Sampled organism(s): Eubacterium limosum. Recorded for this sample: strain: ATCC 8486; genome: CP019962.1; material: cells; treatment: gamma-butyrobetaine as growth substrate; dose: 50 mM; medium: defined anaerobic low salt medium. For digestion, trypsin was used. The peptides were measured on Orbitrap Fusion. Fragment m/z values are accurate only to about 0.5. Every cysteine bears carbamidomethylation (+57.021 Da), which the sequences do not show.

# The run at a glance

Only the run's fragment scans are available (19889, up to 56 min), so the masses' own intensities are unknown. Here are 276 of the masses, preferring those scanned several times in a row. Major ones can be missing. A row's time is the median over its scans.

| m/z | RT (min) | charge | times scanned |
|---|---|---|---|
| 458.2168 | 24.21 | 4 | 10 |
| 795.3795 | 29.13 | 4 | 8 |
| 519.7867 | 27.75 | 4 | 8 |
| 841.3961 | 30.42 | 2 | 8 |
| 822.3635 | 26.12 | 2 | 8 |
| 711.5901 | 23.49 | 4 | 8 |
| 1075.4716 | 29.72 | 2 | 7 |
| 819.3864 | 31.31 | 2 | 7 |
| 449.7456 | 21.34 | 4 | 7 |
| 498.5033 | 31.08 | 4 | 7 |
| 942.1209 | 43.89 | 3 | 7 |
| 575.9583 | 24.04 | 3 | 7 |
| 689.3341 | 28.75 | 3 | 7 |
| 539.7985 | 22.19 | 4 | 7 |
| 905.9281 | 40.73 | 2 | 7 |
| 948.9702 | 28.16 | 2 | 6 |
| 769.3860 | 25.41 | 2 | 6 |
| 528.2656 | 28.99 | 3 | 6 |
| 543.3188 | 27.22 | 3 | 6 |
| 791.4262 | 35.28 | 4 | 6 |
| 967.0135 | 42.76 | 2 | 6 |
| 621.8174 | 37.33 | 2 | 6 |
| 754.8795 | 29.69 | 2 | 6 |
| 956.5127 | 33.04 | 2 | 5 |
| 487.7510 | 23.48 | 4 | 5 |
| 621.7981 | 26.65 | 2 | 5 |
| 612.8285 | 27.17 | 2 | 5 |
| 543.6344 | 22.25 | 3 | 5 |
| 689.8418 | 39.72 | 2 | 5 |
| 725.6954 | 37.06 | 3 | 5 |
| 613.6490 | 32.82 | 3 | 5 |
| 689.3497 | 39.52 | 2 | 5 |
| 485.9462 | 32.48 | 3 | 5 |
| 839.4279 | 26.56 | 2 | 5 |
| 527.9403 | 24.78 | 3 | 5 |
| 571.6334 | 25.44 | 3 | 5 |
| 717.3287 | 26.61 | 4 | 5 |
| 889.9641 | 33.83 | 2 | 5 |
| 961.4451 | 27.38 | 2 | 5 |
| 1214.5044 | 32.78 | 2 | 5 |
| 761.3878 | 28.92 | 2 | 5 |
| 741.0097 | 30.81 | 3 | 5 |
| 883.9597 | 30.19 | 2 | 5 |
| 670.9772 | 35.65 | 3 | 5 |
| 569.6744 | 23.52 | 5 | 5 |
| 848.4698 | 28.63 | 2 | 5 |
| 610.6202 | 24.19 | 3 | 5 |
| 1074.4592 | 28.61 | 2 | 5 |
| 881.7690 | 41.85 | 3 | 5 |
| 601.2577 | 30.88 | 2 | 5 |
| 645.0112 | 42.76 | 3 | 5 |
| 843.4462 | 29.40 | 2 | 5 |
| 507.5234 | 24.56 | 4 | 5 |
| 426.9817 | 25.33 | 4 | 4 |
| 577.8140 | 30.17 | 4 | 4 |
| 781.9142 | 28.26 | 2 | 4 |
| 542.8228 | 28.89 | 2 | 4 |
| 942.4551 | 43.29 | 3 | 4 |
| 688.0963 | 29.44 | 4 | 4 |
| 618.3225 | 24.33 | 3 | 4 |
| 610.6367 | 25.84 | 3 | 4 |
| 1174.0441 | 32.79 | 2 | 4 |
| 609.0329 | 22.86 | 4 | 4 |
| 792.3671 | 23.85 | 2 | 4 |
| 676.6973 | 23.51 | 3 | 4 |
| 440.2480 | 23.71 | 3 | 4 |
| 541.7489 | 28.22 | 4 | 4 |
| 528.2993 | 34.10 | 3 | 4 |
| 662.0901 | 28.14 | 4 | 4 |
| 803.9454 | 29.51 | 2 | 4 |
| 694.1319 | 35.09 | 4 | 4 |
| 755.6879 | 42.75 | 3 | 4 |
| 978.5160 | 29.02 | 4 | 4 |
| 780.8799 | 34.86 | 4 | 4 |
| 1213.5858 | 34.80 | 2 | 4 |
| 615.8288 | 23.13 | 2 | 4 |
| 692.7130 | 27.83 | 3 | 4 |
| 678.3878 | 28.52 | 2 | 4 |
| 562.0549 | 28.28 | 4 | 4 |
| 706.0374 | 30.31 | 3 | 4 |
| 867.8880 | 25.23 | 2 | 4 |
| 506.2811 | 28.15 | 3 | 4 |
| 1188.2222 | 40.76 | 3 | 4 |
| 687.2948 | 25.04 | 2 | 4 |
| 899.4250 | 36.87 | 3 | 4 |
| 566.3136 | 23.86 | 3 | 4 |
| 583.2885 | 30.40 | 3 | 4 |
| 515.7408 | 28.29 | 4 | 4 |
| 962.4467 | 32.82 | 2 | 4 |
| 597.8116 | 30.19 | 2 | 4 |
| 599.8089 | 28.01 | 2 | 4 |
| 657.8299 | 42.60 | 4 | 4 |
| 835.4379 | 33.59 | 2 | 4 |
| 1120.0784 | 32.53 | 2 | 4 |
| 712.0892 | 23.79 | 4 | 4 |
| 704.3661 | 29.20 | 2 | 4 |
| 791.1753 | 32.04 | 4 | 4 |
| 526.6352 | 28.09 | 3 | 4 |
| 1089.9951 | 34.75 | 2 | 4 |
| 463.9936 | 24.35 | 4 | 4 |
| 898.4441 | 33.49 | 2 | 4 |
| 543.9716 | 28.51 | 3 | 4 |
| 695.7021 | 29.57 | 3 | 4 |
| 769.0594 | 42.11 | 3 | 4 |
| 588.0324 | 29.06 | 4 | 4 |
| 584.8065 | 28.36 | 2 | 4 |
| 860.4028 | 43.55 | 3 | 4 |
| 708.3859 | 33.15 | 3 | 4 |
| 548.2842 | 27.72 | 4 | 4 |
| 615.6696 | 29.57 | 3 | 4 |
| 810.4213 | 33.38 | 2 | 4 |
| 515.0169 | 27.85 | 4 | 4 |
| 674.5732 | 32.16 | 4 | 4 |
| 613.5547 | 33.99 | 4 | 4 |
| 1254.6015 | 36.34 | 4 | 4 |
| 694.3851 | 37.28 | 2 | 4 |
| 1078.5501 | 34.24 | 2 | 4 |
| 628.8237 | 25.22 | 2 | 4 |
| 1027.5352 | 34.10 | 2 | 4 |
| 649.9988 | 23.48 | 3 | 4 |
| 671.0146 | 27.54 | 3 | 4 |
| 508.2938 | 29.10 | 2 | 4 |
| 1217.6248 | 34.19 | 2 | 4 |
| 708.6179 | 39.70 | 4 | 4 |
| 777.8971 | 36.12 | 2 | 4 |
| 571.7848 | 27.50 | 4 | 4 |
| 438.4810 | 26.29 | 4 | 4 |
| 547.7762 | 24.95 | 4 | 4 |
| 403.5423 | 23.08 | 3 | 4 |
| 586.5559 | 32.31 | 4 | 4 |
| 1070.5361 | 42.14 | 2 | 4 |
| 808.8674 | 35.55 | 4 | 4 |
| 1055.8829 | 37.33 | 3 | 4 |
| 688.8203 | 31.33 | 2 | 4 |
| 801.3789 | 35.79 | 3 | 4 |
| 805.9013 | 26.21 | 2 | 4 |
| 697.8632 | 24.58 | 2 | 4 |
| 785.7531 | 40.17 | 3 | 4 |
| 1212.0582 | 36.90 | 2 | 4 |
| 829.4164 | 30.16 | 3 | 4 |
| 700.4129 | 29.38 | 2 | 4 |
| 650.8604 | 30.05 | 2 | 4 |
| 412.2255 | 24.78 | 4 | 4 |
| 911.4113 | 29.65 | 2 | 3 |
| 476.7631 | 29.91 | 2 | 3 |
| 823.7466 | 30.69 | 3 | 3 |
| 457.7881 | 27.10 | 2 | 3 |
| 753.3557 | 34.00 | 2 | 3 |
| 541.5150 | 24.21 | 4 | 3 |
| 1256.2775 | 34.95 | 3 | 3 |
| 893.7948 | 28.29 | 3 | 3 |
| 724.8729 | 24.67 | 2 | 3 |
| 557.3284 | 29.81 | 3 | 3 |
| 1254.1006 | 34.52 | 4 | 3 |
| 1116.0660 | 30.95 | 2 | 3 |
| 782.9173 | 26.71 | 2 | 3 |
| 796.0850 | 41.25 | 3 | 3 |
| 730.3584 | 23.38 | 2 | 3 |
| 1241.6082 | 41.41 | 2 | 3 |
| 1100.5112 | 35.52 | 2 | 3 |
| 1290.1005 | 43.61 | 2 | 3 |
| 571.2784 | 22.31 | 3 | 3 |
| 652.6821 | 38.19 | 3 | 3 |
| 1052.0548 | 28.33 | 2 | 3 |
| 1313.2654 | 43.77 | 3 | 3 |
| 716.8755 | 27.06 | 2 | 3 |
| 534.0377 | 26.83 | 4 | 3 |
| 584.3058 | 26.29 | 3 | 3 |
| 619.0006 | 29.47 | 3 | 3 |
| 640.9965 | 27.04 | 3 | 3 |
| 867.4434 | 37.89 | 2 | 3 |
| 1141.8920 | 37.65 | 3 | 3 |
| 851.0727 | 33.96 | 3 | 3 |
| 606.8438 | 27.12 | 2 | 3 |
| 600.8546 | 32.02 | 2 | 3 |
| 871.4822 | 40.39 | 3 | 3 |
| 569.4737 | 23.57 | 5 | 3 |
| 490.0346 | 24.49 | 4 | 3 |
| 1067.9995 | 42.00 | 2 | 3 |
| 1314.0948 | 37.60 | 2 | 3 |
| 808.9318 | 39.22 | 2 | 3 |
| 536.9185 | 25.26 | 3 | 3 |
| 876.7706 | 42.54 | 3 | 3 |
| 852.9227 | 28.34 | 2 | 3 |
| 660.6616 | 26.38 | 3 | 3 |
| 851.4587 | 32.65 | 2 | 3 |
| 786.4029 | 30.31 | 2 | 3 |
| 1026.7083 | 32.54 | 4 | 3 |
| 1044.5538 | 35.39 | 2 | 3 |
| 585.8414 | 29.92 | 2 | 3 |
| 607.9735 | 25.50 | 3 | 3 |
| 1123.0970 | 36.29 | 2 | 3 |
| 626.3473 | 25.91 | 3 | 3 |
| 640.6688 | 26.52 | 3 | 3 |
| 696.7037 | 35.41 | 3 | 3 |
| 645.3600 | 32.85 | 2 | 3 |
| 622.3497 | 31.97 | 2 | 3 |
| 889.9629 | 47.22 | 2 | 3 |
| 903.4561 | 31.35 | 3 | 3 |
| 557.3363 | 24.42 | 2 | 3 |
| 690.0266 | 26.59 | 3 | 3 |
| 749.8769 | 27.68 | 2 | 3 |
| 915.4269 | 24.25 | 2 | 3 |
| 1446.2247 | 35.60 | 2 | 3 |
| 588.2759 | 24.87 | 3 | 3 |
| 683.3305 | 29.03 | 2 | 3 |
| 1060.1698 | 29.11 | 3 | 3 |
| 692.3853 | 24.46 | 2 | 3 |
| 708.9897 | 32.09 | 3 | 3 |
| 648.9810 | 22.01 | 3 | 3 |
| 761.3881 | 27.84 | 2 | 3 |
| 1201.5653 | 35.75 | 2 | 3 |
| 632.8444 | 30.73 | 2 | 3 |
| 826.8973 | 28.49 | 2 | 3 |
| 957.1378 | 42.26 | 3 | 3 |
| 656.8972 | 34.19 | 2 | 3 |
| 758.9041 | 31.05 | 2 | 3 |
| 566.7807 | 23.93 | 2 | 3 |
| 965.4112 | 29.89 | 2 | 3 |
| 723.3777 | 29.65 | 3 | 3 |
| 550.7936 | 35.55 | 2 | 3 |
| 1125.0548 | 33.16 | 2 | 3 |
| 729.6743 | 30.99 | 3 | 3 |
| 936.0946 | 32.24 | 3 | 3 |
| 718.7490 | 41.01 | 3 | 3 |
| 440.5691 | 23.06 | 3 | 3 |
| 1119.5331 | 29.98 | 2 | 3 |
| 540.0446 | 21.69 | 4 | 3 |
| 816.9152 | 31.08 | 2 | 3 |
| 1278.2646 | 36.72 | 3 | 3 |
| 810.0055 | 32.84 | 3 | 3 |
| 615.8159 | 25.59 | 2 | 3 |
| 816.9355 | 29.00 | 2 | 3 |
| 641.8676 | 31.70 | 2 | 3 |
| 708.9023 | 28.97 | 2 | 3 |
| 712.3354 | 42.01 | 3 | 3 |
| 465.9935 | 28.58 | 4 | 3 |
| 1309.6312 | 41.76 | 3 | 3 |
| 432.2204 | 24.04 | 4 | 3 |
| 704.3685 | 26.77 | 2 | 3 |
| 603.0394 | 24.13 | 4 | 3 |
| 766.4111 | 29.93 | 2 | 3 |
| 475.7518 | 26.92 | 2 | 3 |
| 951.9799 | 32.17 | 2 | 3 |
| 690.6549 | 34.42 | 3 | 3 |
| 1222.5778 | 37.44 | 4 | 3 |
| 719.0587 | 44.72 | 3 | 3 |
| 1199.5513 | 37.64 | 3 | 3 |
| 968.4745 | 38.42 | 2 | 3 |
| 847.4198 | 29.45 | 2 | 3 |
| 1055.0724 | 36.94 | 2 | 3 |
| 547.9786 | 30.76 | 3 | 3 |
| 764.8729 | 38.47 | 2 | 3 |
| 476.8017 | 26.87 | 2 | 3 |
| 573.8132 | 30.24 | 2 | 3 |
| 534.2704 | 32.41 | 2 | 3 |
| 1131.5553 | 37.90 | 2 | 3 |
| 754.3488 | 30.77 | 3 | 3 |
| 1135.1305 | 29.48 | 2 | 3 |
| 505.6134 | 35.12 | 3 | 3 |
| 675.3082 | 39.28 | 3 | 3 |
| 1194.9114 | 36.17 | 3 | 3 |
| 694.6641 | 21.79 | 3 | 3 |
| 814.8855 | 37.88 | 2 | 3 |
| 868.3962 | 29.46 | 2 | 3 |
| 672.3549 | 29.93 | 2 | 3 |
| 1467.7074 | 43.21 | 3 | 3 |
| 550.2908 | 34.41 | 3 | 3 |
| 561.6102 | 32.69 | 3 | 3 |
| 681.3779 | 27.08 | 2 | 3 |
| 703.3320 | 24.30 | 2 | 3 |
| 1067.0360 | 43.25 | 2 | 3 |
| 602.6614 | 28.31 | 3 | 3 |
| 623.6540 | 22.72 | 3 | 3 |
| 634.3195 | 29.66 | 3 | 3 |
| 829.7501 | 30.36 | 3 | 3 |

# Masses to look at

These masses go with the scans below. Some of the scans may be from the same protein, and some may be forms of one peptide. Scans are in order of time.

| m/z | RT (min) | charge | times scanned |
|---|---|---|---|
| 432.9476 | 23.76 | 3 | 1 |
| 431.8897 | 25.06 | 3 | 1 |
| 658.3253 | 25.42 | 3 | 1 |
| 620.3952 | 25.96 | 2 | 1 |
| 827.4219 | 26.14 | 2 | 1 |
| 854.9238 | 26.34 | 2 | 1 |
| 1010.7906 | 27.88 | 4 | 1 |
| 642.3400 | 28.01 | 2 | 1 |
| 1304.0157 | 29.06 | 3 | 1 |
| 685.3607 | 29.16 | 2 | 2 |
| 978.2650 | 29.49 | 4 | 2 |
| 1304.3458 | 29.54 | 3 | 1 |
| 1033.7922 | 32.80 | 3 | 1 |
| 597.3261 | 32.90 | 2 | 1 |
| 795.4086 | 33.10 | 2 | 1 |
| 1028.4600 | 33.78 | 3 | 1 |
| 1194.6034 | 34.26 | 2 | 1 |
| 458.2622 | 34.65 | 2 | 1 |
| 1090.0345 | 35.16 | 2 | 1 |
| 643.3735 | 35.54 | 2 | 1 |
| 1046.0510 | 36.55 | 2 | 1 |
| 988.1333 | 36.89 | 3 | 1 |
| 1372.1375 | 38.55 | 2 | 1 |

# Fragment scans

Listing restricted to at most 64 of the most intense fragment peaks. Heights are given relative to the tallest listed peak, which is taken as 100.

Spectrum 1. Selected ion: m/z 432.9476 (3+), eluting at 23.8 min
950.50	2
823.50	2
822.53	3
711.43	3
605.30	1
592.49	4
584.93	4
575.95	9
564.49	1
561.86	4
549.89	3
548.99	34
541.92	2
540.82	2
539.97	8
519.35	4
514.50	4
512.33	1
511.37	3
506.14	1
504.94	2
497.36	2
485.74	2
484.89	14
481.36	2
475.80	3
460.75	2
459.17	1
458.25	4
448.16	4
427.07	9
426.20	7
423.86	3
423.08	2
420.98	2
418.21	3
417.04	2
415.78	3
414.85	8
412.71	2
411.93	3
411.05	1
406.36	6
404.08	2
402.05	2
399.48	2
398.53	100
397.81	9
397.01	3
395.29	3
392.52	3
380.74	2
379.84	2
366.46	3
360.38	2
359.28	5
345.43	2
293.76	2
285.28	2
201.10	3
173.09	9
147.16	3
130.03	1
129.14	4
What each peak is: 147.16 = y1+ +K, 359.28 = y3+ +VI, 458.25 = y4+ +V, 293.76 = y5++ +K, 379.84 = y7++ +GD, 484.89 = y9++ +PL, 548.99 = y10++ +K, 201.10 = b2+ +SL, 426.20 = b4+ +KP, 711.43 = b7+ +LGD, 519.35 = b10++ +KVV, 575.95 = b11++ +I, 129.14 = y1-H2O+, 173.09 = a2+, 427.07 = precursor-H2O+++, 459.17 = y4+ isotope
Sequence: SLKPLGDKVVIK
Chance of being right: 99%

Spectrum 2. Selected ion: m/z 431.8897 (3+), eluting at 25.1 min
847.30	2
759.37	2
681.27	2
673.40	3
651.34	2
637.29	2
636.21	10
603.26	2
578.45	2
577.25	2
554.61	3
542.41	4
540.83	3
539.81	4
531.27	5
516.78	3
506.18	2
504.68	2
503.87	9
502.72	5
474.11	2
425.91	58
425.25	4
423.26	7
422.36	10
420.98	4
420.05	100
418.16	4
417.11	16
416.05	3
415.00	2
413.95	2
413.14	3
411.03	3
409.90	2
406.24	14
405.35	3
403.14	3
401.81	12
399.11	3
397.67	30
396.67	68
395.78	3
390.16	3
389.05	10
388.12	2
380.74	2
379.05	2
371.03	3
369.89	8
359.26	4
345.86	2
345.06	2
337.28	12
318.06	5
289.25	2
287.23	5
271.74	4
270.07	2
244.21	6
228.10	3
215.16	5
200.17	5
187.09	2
What each peak is: 244.21 = y2+ +PK, 542.41 = y5+ +IGK, 673.40 = y6+ +M, 337.28 = y6++, 401.81 = y7++ +E, 503.87 = y9++ +FG, 389.05 = y11+++ +GT, 417.11 = b4-H2O+, 425.91 = precursor-H2O+++, 418.16 = b4-H2O+ isotope
Sequence: EGTFGEMIGKPK
Chance of being right: 99%

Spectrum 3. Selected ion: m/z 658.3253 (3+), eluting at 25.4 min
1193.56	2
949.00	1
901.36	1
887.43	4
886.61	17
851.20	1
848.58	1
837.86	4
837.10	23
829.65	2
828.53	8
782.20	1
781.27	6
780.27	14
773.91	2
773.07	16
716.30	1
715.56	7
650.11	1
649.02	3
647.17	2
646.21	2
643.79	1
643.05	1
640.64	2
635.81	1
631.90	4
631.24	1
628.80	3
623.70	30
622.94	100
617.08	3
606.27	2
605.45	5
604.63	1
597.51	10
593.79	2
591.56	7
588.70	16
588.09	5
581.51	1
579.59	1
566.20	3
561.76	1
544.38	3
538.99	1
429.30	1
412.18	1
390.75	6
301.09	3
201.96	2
What each peak is: 780.27 = y7+, 593.79 = y11++, 715.56 = y14++ +GSV, 773.07 = y15++ +D, 837.10 = y16++ +Q, 886.61 = y17++ +V, 591.56 = y17+++, 201.96 = b2+ +SN, 301.09 = b3+ +V, 1193.56 = b12+, 597.51 = b12++, 588.70 = b12-NH3++ or b12-H2O++, 781.27 = y7+ isotope
Sequence: SNVQDGSVVHVAPGGYCVK
Chance of being right: 99%

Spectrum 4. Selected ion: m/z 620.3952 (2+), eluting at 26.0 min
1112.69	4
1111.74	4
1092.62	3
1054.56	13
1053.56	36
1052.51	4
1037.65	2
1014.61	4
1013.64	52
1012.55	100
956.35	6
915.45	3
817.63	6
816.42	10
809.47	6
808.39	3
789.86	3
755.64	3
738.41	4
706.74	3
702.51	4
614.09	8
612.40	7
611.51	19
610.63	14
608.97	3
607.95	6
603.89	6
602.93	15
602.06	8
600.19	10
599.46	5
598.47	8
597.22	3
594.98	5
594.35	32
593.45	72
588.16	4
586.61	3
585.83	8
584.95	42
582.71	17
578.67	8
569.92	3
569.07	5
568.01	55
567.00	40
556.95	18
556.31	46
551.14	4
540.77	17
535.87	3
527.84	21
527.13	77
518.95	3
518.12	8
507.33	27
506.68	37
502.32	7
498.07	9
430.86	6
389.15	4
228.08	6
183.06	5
What each peak is: 389.15 = y3+ +LTR, 502.32 = y4+ +I, 702.51 = y6+ +SI, 816.42 = y7+ +N, 915.45 = y8+ +V, 1012.55 = y9+ +P, 506.68 = y9++, 1111.74 = y10+ +V, 556.31 = y10++, 228.08 = b2+ +KV, 738.41 = b7+, 598.47 = y5-NH3+, 498.07 = y9-H2O++, 1037.65 = a10+, 611.51 = precursor-H2O++, 1013.64 = y9+ isotope, 1112.69 = y10+ isotope
Sequence: KVPVNSIILTR
Chance of being right: 99%

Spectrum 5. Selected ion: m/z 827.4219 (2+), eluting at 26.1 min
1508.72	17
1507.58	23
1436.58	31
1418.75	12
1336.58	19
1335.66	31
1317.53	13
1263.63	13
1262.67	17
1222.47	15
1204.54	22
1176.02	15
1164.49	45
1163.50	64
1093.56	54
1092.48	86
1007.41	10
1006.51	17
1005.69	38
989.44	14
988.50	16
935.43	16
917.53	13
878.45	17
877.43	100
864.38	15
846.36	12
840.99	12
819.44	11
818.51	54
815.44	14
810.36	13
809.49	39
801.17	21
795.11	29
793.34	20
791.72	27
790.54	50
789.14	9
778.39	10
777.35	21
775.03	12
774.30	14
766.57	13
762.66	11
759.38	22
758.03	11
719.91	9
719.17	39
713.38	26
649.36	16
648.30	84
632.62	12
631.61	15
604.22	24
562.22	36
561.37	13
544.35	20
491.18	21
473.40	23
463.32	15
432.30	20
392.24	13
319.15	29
What each peak is: 319.15 = y3+ +TAK, 432.30 = y4+ +I, 561.37 = y5+ +E, 648.30 = y6+ +S, 719.17 = y7+ +A, 790.54 = y8+ +A, 877.43 = y9+ +S, 1005.69 = y10+ +Q, 1092.48 = y11+ +S, 1163.50 = y12+ +A, 1262.67 = y13+ +V, 713.38 = y14++ +Y, 392.24 = b3+ +EVY, 491.18 = b4+ +V, 562.22 = b5+ +A, 777.35 = b7+ +SQ, 864.38 = b8+ +S, 935.43 = b9+ +A, 1222.47 = b12+ +ASE, 1335.66 = b13+ +I, 1436.58 = b14+ +T, 1507.58 = b15+ +A, 759.38 = b7-H2O+, 846.36 = b8-H2O+, 1204.54 = b12-H2O+, 1317.53 = b13-H2O+, 988.50 = b10-H2O+ or y10-NH3+, 818.51 = precursor-H2O++, 778.39 = b7+ isotope, 791.72 = y8+ isotope, 878.45 = y9+ isotope, 1093.56 = y11+ isotope, 1164.49 = y12+ isotope, 1263.63 = y13+ isotope, 1336.58 = b13+ isotope, 1508.72 = b15+ isotope
Sequence: EVYVASQSAASEITAK
Chance of being right: 99%

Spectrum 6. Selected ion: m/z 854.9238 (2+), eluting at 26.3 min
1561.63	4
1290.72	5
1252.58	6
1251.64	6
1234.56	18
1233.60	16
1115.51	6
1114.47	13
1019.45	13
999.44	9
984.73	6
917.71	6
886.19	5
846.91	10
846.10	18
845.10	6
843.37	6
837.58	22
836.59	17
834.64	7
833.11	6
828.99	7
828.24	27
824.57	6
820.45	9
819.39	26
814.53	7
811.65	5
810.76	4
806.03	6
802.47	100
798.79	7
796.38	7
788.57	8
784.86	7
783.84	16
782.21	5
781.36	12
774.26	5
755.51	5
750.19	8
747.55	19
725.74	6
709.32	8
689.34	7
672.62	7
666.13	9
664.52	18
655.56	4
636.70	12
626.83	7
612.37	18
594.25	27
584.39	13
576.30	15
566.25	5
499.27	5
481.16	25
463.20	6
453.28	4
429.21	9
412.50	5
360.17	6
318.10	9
What each peak is: nothing assigned
Sequence: no peptide assigned

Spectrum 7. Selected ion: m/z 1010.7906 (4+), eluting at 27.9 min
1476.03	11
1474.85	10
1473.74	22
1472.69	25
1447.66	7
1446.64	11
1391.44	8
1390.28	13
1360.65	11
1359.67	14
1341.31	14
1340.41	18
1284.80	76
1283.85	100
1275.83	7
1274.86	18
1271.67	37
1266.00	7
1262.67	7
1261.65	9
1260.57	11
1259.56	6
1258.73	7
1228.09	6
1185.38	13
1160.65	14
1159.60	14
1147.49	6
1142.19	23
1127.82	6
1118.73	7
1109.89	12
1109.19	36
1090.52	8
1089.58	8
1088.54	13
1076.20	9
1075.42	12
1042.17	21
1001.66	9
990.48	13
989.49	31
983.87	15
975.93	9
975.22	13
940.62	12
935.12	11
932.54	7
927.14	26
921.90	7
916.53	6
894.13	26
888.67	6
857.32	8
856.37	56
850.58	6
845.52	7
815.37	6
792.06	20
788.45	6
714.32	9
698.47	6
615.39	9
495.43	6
What each peak is: 788.45 = y7+, 845.52 = y8+ +G, 932.54 = y9+ +S, 989.49 = y10+ +G, 495.43 = y10++, 1088.54 = y11+ +V, 1159.60 = y12+ +A, 1258.73 = y13+ +V, 935.12 = y19++, 1283.85 = y26++, 856.37 = y26+++, 1340.41 = y27++ +L, 894.13 = y27+++, 1446.64 = y29++ +IV, 1075.42 = y33+++, 1109.19 = y34+++ +T, 1142.19 = y35+++ +V, 1228.09 = y37+++ +EE, 615.39 = b5+, 714.32 = b6+ +V, 815.37 = b7+ +T, 916.53 = b8+ +T, 1090.52 = b10+ +SS, 1147.49 = b11+ +G, 1260.57 = b12+ +I, 1359.67 = b13+ +V, 1472.69 = b14+ +L, 1476.03 = b29++, 1118.73 = y22-H2O++, 990.48 = y10+ isotope, 1089.58 = y11+ isotope, 1259.56 = y13+ isotope, 1261.65 = b12+ isotope, 1360.65 = b13+ isotope, 1473.74 = b14+ isotope
Sequence: VKEEEVTTSSGIVLPGSAQEKPQQGTVVAVGSGEIVDGKK picked at isotope +2
Chance of being right: 98%

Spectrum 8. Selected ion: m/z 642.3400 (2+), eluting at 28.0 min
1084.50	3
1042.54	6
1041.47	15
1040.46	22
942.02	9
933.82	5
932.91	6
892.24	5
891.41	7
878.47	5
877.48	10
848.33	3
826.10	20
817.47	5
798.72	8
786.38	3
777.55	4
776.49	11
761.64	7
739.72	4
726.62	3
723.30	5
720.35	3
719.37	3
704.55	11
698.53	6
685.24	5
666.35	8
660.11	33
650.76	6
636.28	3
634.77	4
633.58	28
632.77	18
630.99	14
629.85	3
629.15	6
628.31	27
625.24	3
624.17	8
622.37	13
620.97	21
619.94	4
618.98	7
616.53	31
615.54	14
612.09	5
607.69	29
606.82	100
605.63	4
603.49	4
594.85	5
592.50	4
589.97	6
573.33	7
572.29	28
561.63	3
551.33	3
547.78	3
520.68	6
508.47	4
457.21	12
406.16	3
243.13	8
What each peak is: nothing assigned
Sequence: none found

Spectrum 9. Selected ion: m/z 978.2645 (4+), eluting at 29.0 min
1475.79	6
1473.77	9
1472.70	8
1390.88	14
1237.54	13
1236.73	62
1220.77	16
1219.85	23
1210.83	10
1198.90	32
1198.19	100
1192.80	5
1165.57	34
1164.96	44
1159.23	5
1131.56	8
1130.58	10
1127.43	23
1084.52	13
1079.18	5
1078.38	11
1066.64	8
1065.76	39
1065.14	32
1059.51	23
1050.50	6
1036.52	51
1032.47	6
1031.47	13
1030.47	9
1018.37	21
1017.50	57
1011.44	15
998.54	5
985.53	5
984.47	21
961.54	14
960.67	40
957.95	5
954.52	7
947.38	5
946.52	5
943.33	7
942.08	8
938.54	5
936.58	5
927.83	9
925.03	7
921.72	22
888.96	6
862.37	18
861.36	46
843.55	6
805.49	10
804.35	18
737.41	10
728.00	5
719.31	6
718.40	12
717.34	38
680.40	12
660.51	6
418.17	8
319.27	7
What each peak is: 418.17 = y4+, 717.34 = y7+ +GEI, 804.35 = y8+ +S, 861.36 = y9+ +G, 1031.47 = y11+ +AV, 1130.58 = y12+ +V, 1219.85 = y25++, 680.40 = b13++, 1472.70 = b14+ +L, 1198.19 = b23++, 1390.88 = b27++, 927.83 = b27+++, 1475.79 = b29++ +VA, 984.47 = b29+++, 1017.50 = b30+++ +V, 1036.52 = b31+++ +G, 1065.14 = b32+++ +S, 1084.52 = b33+++ +G, 1127.43 = b34+++ +E, 1164.96 = b35+++ +I, 960.67 = b28+++ or y10+, 718.40 = y7+ isotope, 805.49 = y8+ isotope, 862.37 = y9+ isotope, 1032.47 = y11+ isotope, 1131.56 = y12+ isotope
Sequence: VKEEEVTTSSGIVLPGSAQEKPQQGTVVAVGSGEIVDGK
Chance of being right: 90%

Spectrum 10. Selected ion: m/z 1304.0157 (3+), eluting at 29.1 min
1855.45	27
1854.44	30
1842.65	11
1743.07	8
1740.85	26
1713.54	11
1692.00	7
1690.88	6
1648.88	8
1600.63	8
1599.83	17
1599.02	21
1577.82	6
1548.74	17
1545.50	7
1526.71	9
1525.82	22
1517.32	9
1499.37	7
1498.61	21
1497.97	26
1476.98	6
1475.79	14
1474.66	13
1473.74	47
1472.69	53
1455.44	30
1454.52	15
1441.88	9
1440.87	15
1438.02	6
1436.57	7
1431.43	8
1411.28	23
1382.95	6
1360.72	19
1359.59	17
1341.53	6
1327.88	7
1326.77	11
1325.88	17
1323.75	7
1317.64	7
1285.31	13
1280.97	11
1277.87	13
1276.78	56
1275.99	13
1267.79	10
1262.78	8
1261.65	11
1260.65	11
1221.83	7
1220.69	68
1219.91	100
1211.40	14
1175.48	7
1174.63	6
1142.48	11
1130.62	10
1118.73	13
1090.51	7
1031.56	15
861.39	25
Same neutral mass as scan 9, at another charge and at about the same time. Recurring here: that scan's b14+, b29++, y9+, y11+, y12+ and y25++.
What each peak is: 861.39 = y9+, 1031.56 = y11+ +AV, 1130.62 = y12+ +V, 1740.85 = y18+, 1219.91 = y25++, 1275.99 = y26++ +L, 1325.88 = y27++ +V, 1454.52 = y30++ +SGI, 1497.97 = y31++ +S, 1548.74 = y32++ +T, 1599.02 = y33++ +T, 1090.51 = b10+, 1260.65 = b12+ +GI, 1359.59 = b13+ +V, 1472.69 = b14+ +L, 1475.79 = b29++, 1854.44 = b37++, 1431.43 = b28-H2O++, 1142.48 = y23++ or y35+++, 1473.74 = b14+ isotope
Sequence: VKEEEVTTSSGIVLPGSAQEKPQQGTVVAVGSGEIVDGK
Chance of being right: 90%

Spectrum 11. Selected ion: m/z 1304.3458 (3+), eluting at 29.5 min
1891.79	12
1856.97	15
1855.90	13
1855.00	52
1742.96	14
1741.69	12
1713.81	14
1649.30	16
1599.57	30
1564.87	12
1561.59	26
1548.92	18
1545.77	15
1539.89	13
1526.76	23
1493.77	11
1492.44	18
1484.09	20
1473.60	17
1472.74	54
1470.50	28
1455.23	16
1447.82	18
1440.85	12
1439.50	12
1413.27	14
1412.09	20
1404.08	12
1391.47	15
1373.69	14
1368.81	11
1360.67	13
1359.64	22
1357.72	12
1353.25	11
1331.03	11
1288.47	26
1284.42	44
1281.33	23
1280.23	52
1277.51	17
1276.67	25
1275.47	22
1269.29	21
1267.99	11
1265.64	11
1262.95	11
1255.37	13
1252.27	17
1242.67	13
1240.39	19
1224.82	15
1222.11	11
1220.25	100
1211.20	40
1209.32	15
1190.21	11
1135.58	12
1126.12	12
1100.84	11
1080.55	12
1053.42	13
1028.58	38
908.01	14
What each peak is: 1220.25 = y25++, 1276.67 = y26++ +L, 1455.23 = y30++, 1548.92 = y32++ +TS, 1599.57 = y33++ +T, 1649.30 = y34++ +V, 1359.64 = b13+, 1472.74 = b14+ +L, 1713.81 = b17+ +PGS, 1262.95 = b24++, 1391.47 = b27++ +GTV, 1440.85 = b28++ +V, 1211.20 = y25-H2O++, 1242.67 = b12-H2O+, 1360.67 = b13+ isotope, 1473.60 = b14+ isotope
Sequence: VKEEEVTTSSGIVLPGSAQEKPQ(+0.98)QGTVVAVGSGEIVDGK
Chance of being right: 35%
Could also be: VKEEEVTTSSGIVLPGSAQEKPQQ(+0.98)GTVVAVGSGEIVDGK (35%); VKEEEVTTSSGIVLPGSAQ(+0.98)EKPQQGTVVAVGSGEIVDGK (20%)

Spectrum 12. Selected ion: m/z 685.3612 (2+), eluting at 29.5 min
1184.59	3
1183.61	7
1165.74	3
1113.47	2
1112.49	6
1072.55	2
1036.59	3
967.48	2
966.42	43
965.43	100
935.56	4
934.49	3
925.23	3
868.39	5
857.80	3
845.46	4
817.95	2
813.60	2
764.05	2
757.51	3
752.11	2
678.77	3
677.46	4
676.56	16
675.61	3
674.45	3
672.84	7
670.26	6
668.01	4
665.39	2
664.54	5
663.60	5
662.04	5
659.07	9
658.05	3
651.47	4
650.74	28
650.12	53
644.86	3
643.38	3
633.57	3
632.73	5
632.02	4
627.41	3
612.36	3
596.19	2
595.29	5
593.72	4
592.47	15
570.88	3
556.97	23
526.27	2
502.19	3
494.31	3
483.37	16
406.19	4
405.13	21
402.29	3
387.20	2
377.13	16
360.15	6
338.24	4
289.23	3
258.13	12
What each peak is: 338.24 = y2+ +YR, 494.31 = y4+ +GV, 595.29 = y5+ +T, 868.39 = y8+ +SVS, 965.43 = y9+ +P, 483.37 = y9++, 1112.49 = y10+ +F, 556.97 = y10++, 1183.61 = y11+ +A, 592.47 = y11++, 258.13 = b3+ +SVA, 405.13 = b4+ +F, 502.19 = b5+ +P, 387.20 = b4-H2O+, 670.26 = b7-H2O+, 377.13 = a4+, 676.56 = precursor-H2O++, 406.19 = b4+ isotope, 596.19 = y5+ isotope, 966.42 = y9+ isotope, 1113.47 = y10+ isotope, 1184.59 = y11+ isotope
Sequence: SVAFPSVSTGVYR
Chance of being right: 99%

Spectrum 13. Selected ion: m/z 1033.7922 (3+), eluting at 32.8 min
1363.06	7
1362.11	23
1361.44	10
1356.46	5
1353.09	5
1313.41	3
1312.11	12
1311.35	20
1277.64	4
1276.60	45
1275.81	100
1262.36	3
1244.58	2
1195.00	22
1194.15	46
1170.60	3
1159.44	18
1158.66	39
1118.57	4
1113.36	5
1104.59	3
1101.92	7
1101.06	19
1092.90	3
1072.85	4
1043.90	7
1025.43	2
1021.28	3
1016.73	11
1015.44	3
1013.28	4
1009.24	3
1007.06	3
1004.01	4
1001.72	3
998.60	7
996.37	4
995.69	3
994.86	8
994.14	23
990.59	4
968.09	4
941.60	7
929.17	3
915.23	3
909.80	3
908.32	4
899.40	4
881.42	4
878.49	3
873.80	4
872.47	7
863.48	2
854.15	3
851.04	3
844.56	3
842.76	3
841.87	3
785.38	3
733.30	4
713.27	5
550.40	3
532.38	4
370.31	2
What each peak is: 733.30 = y7+, 872.47 = y15++, 994.14 = y17++ +NE, 1101.06 = y19++ +DV, 1158.66 = y20++ +D, 1194.15 = y21++ +A, 1275.81 = y22++ +Y, 1311.35 = y23++ +A, 1361.44 = y24++ +T, 713.27 = b6+, 899.40 = b8+ +AD, 1113.36 = b10+ +DV, 1356.46 = b12+ +NE, 873.80 = b15++ +NFE, 996.37 = b9-H2O+
Sequence: YDVTAYADDVNENFEAYEEKPVSM(+15.99)AGR
Chance of being right: 90%

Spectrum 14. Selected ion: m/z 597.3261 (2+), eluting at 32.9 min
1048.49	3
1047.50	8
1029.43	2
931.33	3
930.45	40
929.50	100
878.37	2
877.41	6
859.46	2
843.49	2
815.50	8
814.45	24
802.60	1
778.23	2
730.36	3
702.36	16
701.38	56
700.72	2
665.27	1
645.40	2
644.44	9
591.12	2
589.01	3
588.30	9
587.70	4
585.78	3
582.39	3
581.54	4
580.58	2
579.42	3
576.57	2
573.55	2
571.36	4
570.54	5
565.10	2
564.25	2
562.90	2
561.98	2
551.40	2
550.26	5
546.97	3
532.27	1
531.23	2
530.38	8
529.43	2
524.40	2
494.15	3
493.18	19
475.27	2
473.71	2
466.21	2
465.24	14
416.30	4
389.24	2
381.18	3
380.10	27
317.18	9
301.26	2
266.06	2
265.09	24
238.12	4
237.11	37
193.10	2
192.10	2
What each peak is: 317.18 = y3+ +GIK, 416.30 = y4+ +V, 529.43 = y5+ +I, 644.44 = y6+ +D, 701.38 = y7+ +G, 814.45 = y8+ +I, 929.50 = y9+ +D, 546.97 = y10++ +Y, 265.09 = b2+ +TY, 380.10 = b3+ +D, 493.18 = b4+ +I, 550.26 = b5+ +G, 665.27 = b6+ +D, 877.41 = b8+ +IV, 1047.50 = b10+ +GI, 475.27 = b4-H2O+, 859.46 = b8-H2O+, 237.11 = a2+, 465.24 = a4+ or y9++, 588.30 = precursor-H2O++, 381.18 = b3+ isotope, 494.15 = b4+ isotope, 551.40 = b5+ isotope, 645.40 = y6+ isotope, 702.36 = y7+ isotope, 815.50 = y8+ isotope, 878.37 = b8+ isotope, 930.45 = y9+ isotope, 1048.49 = b10+ isotope
Sequence: TYDIGDIVGIK
Chance of being right: 99%

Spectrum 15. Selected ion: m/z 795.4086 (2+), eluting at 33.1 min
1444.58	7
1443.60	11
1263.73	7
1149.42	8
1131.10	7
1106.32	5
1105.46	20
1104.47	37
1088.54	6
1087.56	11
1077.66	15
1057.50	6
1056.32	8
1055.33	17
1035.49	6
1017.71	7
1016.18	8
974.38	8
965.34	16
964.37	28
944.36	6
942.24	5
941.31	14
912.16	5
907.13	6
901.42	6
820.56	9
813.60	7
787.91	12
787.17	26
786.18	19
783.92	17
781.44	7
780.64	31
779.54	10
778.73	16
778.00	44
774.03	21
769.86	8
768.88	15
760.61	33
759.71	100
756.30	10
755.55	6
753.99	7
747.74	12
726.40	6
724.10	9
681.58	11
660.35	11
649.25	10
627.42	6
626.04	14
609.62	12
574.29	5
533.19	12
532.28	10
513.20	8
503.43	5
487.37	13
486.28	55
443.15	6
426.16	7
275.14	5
What each peak is: 486.28 = y4+, 649.25 = y5+ +Y, 778.00 = y6+ +E, 964.37 = y8+ +GE, 1077.66 = y9+ +L, 681.58 = y12++ +VNA, 513.20 = b5+, 941.31 = b9+, 1104.47 = b10+ +Y, 1443.60 = b13+ +PEI, 1087.56 = b10-NH3+, 786.18 = precursor-H2O++, 787.17 = precursor-NH3++, 487.37 = y4+ isotope, 942.24 = b9+ isotope, 965.34 = y8+ isotope, 1088.54 = b10-NH3+ isotope, 1105.46 = b10+ isotope, 1444.58 = b13+ isotope
Sequence: DIVNALGEEYPEIK
Chance of being right: 99%

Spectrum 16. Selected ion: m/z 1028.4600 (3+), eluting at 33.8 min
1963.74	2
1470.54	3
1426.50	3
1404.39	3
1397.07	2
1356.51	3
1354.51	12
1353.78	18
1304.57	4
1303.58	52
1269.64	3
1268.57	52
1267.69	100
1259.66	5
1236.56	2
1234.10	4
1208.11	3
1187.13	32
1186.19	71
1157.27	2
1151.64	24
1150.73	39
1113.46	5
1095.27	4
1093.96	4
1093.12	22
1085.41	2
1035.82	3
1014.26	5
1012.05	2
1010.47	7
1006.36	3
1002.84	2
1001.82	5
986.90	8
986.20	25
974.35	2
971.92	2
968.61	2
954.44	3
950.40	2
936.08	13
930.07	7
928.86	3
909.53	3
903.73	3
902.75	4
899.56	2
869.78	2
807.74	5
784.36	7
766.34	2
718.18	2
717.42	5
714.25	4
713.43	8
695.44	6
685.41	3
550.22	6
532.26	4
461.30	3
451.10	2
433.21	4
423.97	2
Compared with scan 13, this peptide measures about 16.00 Da lighter. Recurring here: that scan's b6+, b10+ and b12+. Shifted by that mass, divided by the ion's charge: scan 13's y7+ to 717.42, y17++ to 986.20, y19++ to 1093.12, y20++ to 1150.73, y21++ to 1186.19.
What each peak is: 717.42 = y7+, 928.86 = y16++, 986.20 = y17++ +N, 1093.12 = y19++ +DV, 1150.73 = y20++ +D, 1186.19 = y21++ +A, 1267.69 = y22++ +Y, 1353.78 = y24++ +TA, 902.75 = y24+++, 936.08 = y25+++ +V, 550.22 = b5+, 713.43 = b6+ +Y, 784.36 = b7+ +A, 1014.26 = b9+ +DD, 1113.46 = b10+ +V, 1356.51 = b12+ +NE, 1470.54 = b13+ +N, 909.53 = b16++ +FEA, 532.26 = b5-H2O+, 1963.74 = b17-NH3+, 714.25 = b6+ isotope
Sequence: YDVTAYADDVNENFEAYEEKPVSMAGR
Chance of being right: 99%

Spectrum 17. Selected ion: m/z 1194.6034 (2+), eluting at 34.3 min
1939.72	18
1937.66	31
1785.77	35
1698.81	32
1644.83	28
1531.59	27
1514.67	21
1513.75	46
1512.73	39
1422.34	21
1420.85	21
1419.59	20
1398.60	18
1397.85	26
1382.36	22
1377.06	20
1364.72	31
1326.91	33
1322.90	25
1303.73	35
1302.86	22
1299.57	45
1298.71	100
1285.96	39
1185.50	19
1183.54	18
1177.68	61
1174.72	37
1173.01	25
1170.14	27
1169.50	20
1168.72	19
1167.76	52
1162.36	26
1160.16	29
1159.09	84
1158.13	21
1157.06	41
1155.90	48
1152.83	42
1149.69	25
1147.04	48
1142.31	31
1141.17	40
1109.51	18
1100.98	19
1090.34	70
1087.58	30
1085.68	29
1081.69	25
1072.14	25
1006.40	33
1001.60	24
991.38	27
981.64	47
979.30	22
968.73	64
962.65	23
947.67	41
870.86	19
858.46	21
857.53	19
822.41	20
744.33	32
What each peak is: 744.33 = y7+, 857.53 = y8+ +I, 1085.68 = y10+ +DI, 1298.71 = y12+ +NV, 1397.85 = y13+ +V, 1512.73 = y14+ +D, 1698.81 = y16+ +DA, 1785.77 = y17+ +S, 991.38 = b9+, 1090.34 = b10+ +V, 1303.73 = b12+ +NV, 1531.59 = b14+ +DI, 1644.83 = b15+ +I, 858.46 = b8-H2O+, 1185.50 = precursor-H2O++, 1299.57 = y12+ isotope
Sequence: CLSELSDADVNVDIITQTAPVK
Chance of being right: 90%

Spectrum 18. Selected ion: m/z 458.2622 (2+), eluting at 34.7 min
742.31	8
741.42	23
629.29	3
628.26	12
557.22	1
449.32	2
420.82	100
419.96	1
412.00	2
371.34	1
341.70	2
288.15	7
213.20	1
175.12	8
What each peak is: 175.12 = y2+ +VG, 288.15 = y3+ +I, 557.22 = b5+, 628.26 = b6+ +A, 741.42 = b7+ +I, 449.32 = precursor-H2O++, 629.29 = b6+ isotope, 742.31 = b7+ isotope
Sequence: QSDILAIVG
Chance of being right: 90%

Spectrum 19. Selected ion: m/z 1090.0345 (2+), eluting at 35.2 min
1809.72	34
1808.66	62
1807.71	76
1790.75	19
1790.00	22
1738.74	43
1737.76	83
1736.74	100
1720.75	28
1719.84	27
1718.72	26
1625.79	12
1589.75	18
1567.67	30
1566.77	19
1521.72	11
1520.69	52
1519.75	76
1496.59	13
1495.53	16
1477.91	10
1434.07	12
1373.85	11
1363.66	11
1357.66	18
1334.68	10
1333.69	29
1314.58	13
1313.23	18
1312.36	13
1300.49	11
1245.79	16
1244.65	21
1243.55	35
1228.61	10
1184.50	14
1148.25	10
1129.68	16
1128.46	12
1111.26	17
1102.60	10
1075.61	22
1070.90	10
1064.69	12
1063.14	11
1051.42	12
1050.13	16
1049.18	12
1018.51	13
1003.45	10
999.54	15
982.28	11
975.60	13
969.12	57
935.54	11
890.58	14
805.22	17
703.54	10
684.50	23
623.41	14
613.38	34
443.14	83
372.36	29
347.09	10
What each peak is: 372.36 = y3+ +PQK, 443.14 = y4+ +A, 613.38 = y6+ +GI, 684.50 = y7+ +A, 999.54 = y10+ +SDL, 1128.46 = y11+ +E, 1243.55 = y12+ +D, 1519.75 = y14+ +YL, 347.09 = b3+ +CGE, 1051.42 = b9+, 1495.53 = b13+, 1566.77 = b14+ +A, 1736.74 = b16+ +GI, 1807.71 = b17+ +A, 805.22 = b7-H2O+, 1718.72 = b16-H2O+, 1244.65 = y12+ isotope, 1496.59 = b13+ isotope, 1520.69 = y14+ isotope, 1737.76 = b16+ isotope, 1808.66 = b17+ isotope
Sequence: CGEISIYLDESDLAGIAPQK
Chance of being right: 99%

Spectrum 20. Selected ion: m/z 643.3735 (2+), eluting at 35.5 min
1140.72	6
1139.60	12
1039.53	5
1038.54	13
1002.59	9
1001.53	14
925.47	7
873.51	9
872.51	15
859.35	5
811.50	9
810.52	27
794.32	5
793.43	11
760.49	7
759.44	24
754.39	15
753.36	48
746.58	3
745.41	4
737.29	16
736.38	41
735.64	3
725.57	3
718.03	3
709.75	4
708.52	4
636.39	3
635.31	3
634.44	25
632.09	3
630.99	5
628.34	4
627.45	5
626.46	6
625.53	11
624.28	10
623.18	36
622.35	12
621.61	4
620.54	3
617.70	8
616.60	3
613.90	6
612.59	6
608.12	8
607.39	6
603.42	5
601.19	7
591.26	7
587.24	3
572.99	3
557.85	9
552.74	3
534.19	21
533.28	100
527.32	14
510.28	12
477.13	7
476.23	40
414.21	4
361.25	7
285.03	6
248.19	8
What each peak is: 248.19 = y2+ +TK, 361.25 = y3+ +I, 476.23 = y4+ +D, 533.28 = y5+ +G, 759.44 = y7+ +LL, 872.51 = y8+ +L, 1001.53 = y9+ +E, 557.85 = y10++ +I, 285.03 = b3+ +GNI, 414.21 = b4+ +E, 527.32 = b5+ +L, 753.36 = b7+ +LL, 810.52 = b8+ +G, 925.47 = b9+ +D, 1038.54 = b10+ +I, 1139.60 = b11+ +T, 510.28 = b5-NH3+, 622.35 = b6-H2O+, 736.38 = b7-NH3+, 793.43 = b8-NH3+, 634.44 = precursor-H2O++, 477.13 = y4+ isotope, 534.19 = y5+ isotope, 737.29 = b7-NH3+ isotope, 754.39 = b7+ isotope, 760.49 = y7+ isotope, 794.32 = b8-NH3+ isotope, 811.50 = b8+ isotope, 873.51 = y8+ isotope, 1002.59 = y9+ isotope, 1039.53 = b10+ isotope, 1140.72 = b11+ isotope
Sequence: GNIELLLGDITK
Chance of being right: 99%

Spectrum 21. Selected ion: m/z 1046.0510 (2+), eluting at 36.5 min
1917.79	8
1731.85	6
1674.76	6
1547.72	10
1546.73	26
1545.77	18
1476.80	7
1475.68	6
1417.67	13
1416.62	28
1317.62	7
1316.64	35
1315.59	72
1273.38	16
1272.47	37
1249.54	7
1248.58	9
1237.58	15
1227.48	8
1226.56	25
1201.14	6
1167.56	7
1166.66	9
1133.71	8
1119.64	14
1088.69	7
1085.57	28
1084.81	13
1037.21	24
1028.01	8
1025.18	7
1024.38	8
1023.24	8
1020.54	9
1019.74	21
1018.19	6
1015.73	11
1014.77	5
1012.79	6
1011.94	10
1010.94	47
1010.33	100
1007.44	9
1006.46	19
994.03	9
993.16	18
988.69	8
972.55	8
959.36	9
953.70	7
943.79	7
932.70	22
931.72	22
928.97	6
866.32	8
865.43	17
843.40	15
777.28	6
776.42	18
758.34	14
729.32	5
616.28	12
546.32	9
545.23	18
What each peak is: 545.23 = y6+, 616.28 = y7+ +A, 729.32 = y8+ +L, 843.40 = y9+ +N, 1006.46 = y10+ +Y, 1119.64 = y11+ +L, 1315.59 = y13+ +PV, 1416.62 = y14+ +T, 1545.77 = y15+ +E, 776.42 = b7+, 972.55 = b9+ +PV, 1085.57 = b10+ +L, 1248.58 = b11+ +Y, 1475.68 = b13+ +NL, 1546.73 = b14+ +A, 1731.85 = b17+ +GGA, 758.34 = b7-H2O+, 1037.21 = precursor-H2O++, 777.28 = b7+ isotope, 1007.44 = y10+ isotope, 1249.54 = b11+ isotope, 1316.64 = y13+ isotope, 1417.67 = y14+ isotope, 1547.72 = b14+ isotope
Sequence: GFIEVETPVLYNLAGGANAR
Chance of being right: 99%

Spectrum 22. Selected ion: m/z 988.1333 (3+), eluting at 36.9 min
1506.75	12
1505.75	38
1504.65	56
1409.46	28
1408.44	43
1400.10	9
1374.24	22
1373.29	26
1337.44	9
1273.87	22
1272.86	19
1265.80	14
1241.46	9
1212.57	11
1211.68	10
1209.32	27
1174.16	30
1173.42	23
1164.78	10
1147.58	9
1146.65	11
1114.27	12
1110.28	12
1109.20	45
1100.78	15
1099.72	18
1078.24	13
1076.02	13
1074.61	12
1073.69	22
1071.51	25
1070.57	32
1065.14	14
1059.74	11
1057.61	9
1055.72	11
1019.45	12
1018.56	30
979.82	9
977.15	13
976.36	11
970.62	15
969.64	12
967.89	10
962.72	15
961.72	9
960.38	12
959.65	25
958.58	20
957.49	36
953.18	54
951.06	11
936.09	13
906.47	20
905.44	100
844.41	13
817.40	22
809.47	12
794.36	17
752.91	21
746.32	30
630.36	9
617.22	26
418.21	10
What each peak is: 418.21 = y4+, 617.22 = y6+ +AQ, 746.32 = y7+ +E, 817.40 = y8+ +A, 1146.65 = y11+ +TDL, 953.18 = b8+, 959.65 = b17++, 1073.69 = b19++ +DL, 1109.20 = b20++ +A, 1173.42 = b21++ +E, 1209.32 = b22++ +A, 1337.44 = b24++ +QE, 1373.29 = b25++ +A, 1408.44 = b26++ +A, 1147.58 = y11+ isotope
Sequence: MVDLVEEHTGVNFDVMTDLAEAQEAAK
Chance of being right: 90%

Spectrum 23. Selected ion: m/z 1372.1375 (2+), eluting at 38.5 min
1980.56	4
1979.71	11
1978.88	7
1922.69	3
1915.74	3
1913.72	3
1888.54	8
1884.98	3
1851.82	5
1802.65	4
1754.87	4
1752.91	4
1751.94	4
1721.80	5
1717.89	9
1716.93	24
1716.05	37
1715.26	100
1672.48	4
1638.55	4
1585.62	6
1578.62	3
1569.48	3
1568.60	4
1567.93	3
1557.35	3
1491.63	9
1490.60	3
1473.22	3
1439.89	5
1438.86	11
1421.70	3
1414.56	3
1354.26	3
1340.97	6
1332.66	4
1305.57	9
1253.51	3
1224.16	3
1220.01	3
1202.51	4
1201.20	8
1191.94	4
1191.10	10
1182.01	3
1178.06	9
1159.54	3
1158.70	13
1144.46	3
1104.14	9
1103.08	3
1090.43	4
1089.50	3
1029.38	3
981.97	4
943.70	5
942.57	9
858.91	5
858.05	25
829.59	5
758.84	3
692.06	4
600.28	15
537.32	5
What each peak is: 600.28 = y5+, 829.59 = y7+ +ND, 942.57 = y8+ +L, 1158.70 = y10+ +SE, 1305.57 = y11+ +F, 1490.60 = y13+ +NA, 1721.80 = y15+ +CA, 1978.88 = y18+ +GAE, 1104.14 = y20++ +IN(+0.98), 537.32 = b4+, 1253.51 = b11+, 1438.86 = b13+ +NA, 1585.62 = b14+ +F, 1421.70 = b13-NH3+, 1568.60 = b14-NH3+, 943.70 = y8+ isotope, 1159.54 = y10+ isotope, 1439.89 = b13+ isotope, 1569.48 = b14-NH3+ isotope
Sequence: FELFIN(+0.98)GAECANAFSELNDPIDQK
Chance of being right: 80%

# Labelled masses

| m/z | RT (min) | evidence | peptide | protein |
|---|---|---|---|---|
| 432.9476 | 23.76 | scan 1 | SLKPLGDKVVIK | groES |
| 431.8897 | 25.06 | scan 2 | EGTFGEMIGKPK | Nucleic acid-binding protein (A0AAC9QUE9) |
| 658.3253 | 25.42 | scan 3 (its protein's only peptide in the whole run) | SNVQDGSVVHVAPGGYCVK | Gamma carbonic anhydrase family protein (A0AAC9W1P1) (rests on one peptide) |
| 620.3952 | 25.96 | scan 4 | KVPVNSIILTR | aspartate kinase (A0AAC9QUH3) |
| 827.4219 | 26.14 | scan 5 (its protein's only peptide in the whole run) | EVYVASQSAASEITAK | Prepilin-type cleavage/methylation domain-containing protein (A0AAC9W1X0) (rests on one peptide) |
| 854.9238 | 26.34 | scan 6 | unlabelled | - |
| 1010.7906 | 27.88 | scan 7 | VKEEEVTTSSGIVLPGSAQEKPQQGTVVAVGSGEIVDGKK picked at isotope +2 | groES |
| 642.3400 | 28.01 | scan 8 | unlabelled | - |
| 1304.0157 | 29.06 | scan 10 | VKEEEVTTSSGIVLPGSAQEKPQQGTVVAVGSGEIVDGK | groES |
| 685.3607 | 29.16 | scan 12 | SVAFPSVSTGVYR | RNase III inhibitor (A0AAC9QUL2) |
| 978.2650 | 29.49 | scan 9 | VKEEEVTTSSGIVLPGSAQEKPQQGTVVAVGSGEIVDGK | groES |
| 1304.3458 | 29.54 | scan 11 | VKEEEVTTSSGIVLPGSAQEKPQ(+0.98)QGTVVAVGSGEIVDGK (site uncertain) | groES |
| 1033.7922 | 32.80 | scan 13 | YDVTAYADDVNENFEAYEEKPVSM(+15.99)AGR | lysS |
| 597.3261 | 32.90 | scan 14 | TYDIGDIVGIK | lysS |
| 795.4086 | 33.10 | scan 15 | DIVNALGEEYPEIK | aspartate kinase (A0AAC9QUH3) |
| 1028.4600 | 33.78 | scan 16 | YDVTAYADDVNENFEAYEEKPVSMAGR | lysS |
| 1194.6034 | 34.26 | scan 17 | CLSELSDADVNVDIITQTAPVK | aspartate kinase (A0AAC9QUH3) |
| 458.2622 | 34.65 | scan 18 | QSDILAIVG | groES |
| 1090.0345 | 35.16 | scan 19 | CGEISIYLDESDLAGIAPQK | Nucleic acid-binding protein (A0AAC9QUE9) |
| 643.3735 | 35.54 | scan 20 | GNIELLLGDITK | RNase III inhibitor (A0AAC9QUL2) |
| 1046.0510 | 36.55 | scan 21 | GFIEVETPVLYNLAGGANAR | lysS |
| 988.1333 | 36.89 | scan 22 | MVDLVEEHTGVNFDVMTDLAEAQEAAK | lysS |
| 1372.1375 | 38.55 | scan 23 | FELFIN(+0.98)GAECANAFSELNDPIDQK (uncertain) | lysS, if the peptide is right |

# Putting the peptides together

- Scans 1, 7, 9, 10, 11 and 18: 4 peptides of Co-chaperonin GroES (groES, A0AAC9W3J5). These scans cover residues 2-53 and 86-94 of its 94 residues.
- Scans 2 and 19: 2 peptides of Nucleic acid-binding protein (B2M23_09530, A0AAC9QUE9). These scans cover residues 31-42 and 49-68 of its 71 residues.
- Scans 4, 15 and 17: 3 peptides of aspartate kinase (B2M23_10335, A0AAC9QUH3). These scans cover residues 27-59 and 78-91 of its 163 residues.
- Scans 12 and 20: 2 peptides of RNase III inhibitor (B2M23_10680, A0AAC9QUL2). These scans cover residues 2-13 and 111-123 of its 172 residues.
- Scans 13, 14, 16, 21 and 22: 4 peptides of Lysine--tRNA ligase (lysS, A0AAC9QSX8). These scans cover residues 33-59, 98-108, 185-204 and 312-338 of its 488 residues. Scan 23 may belong here too.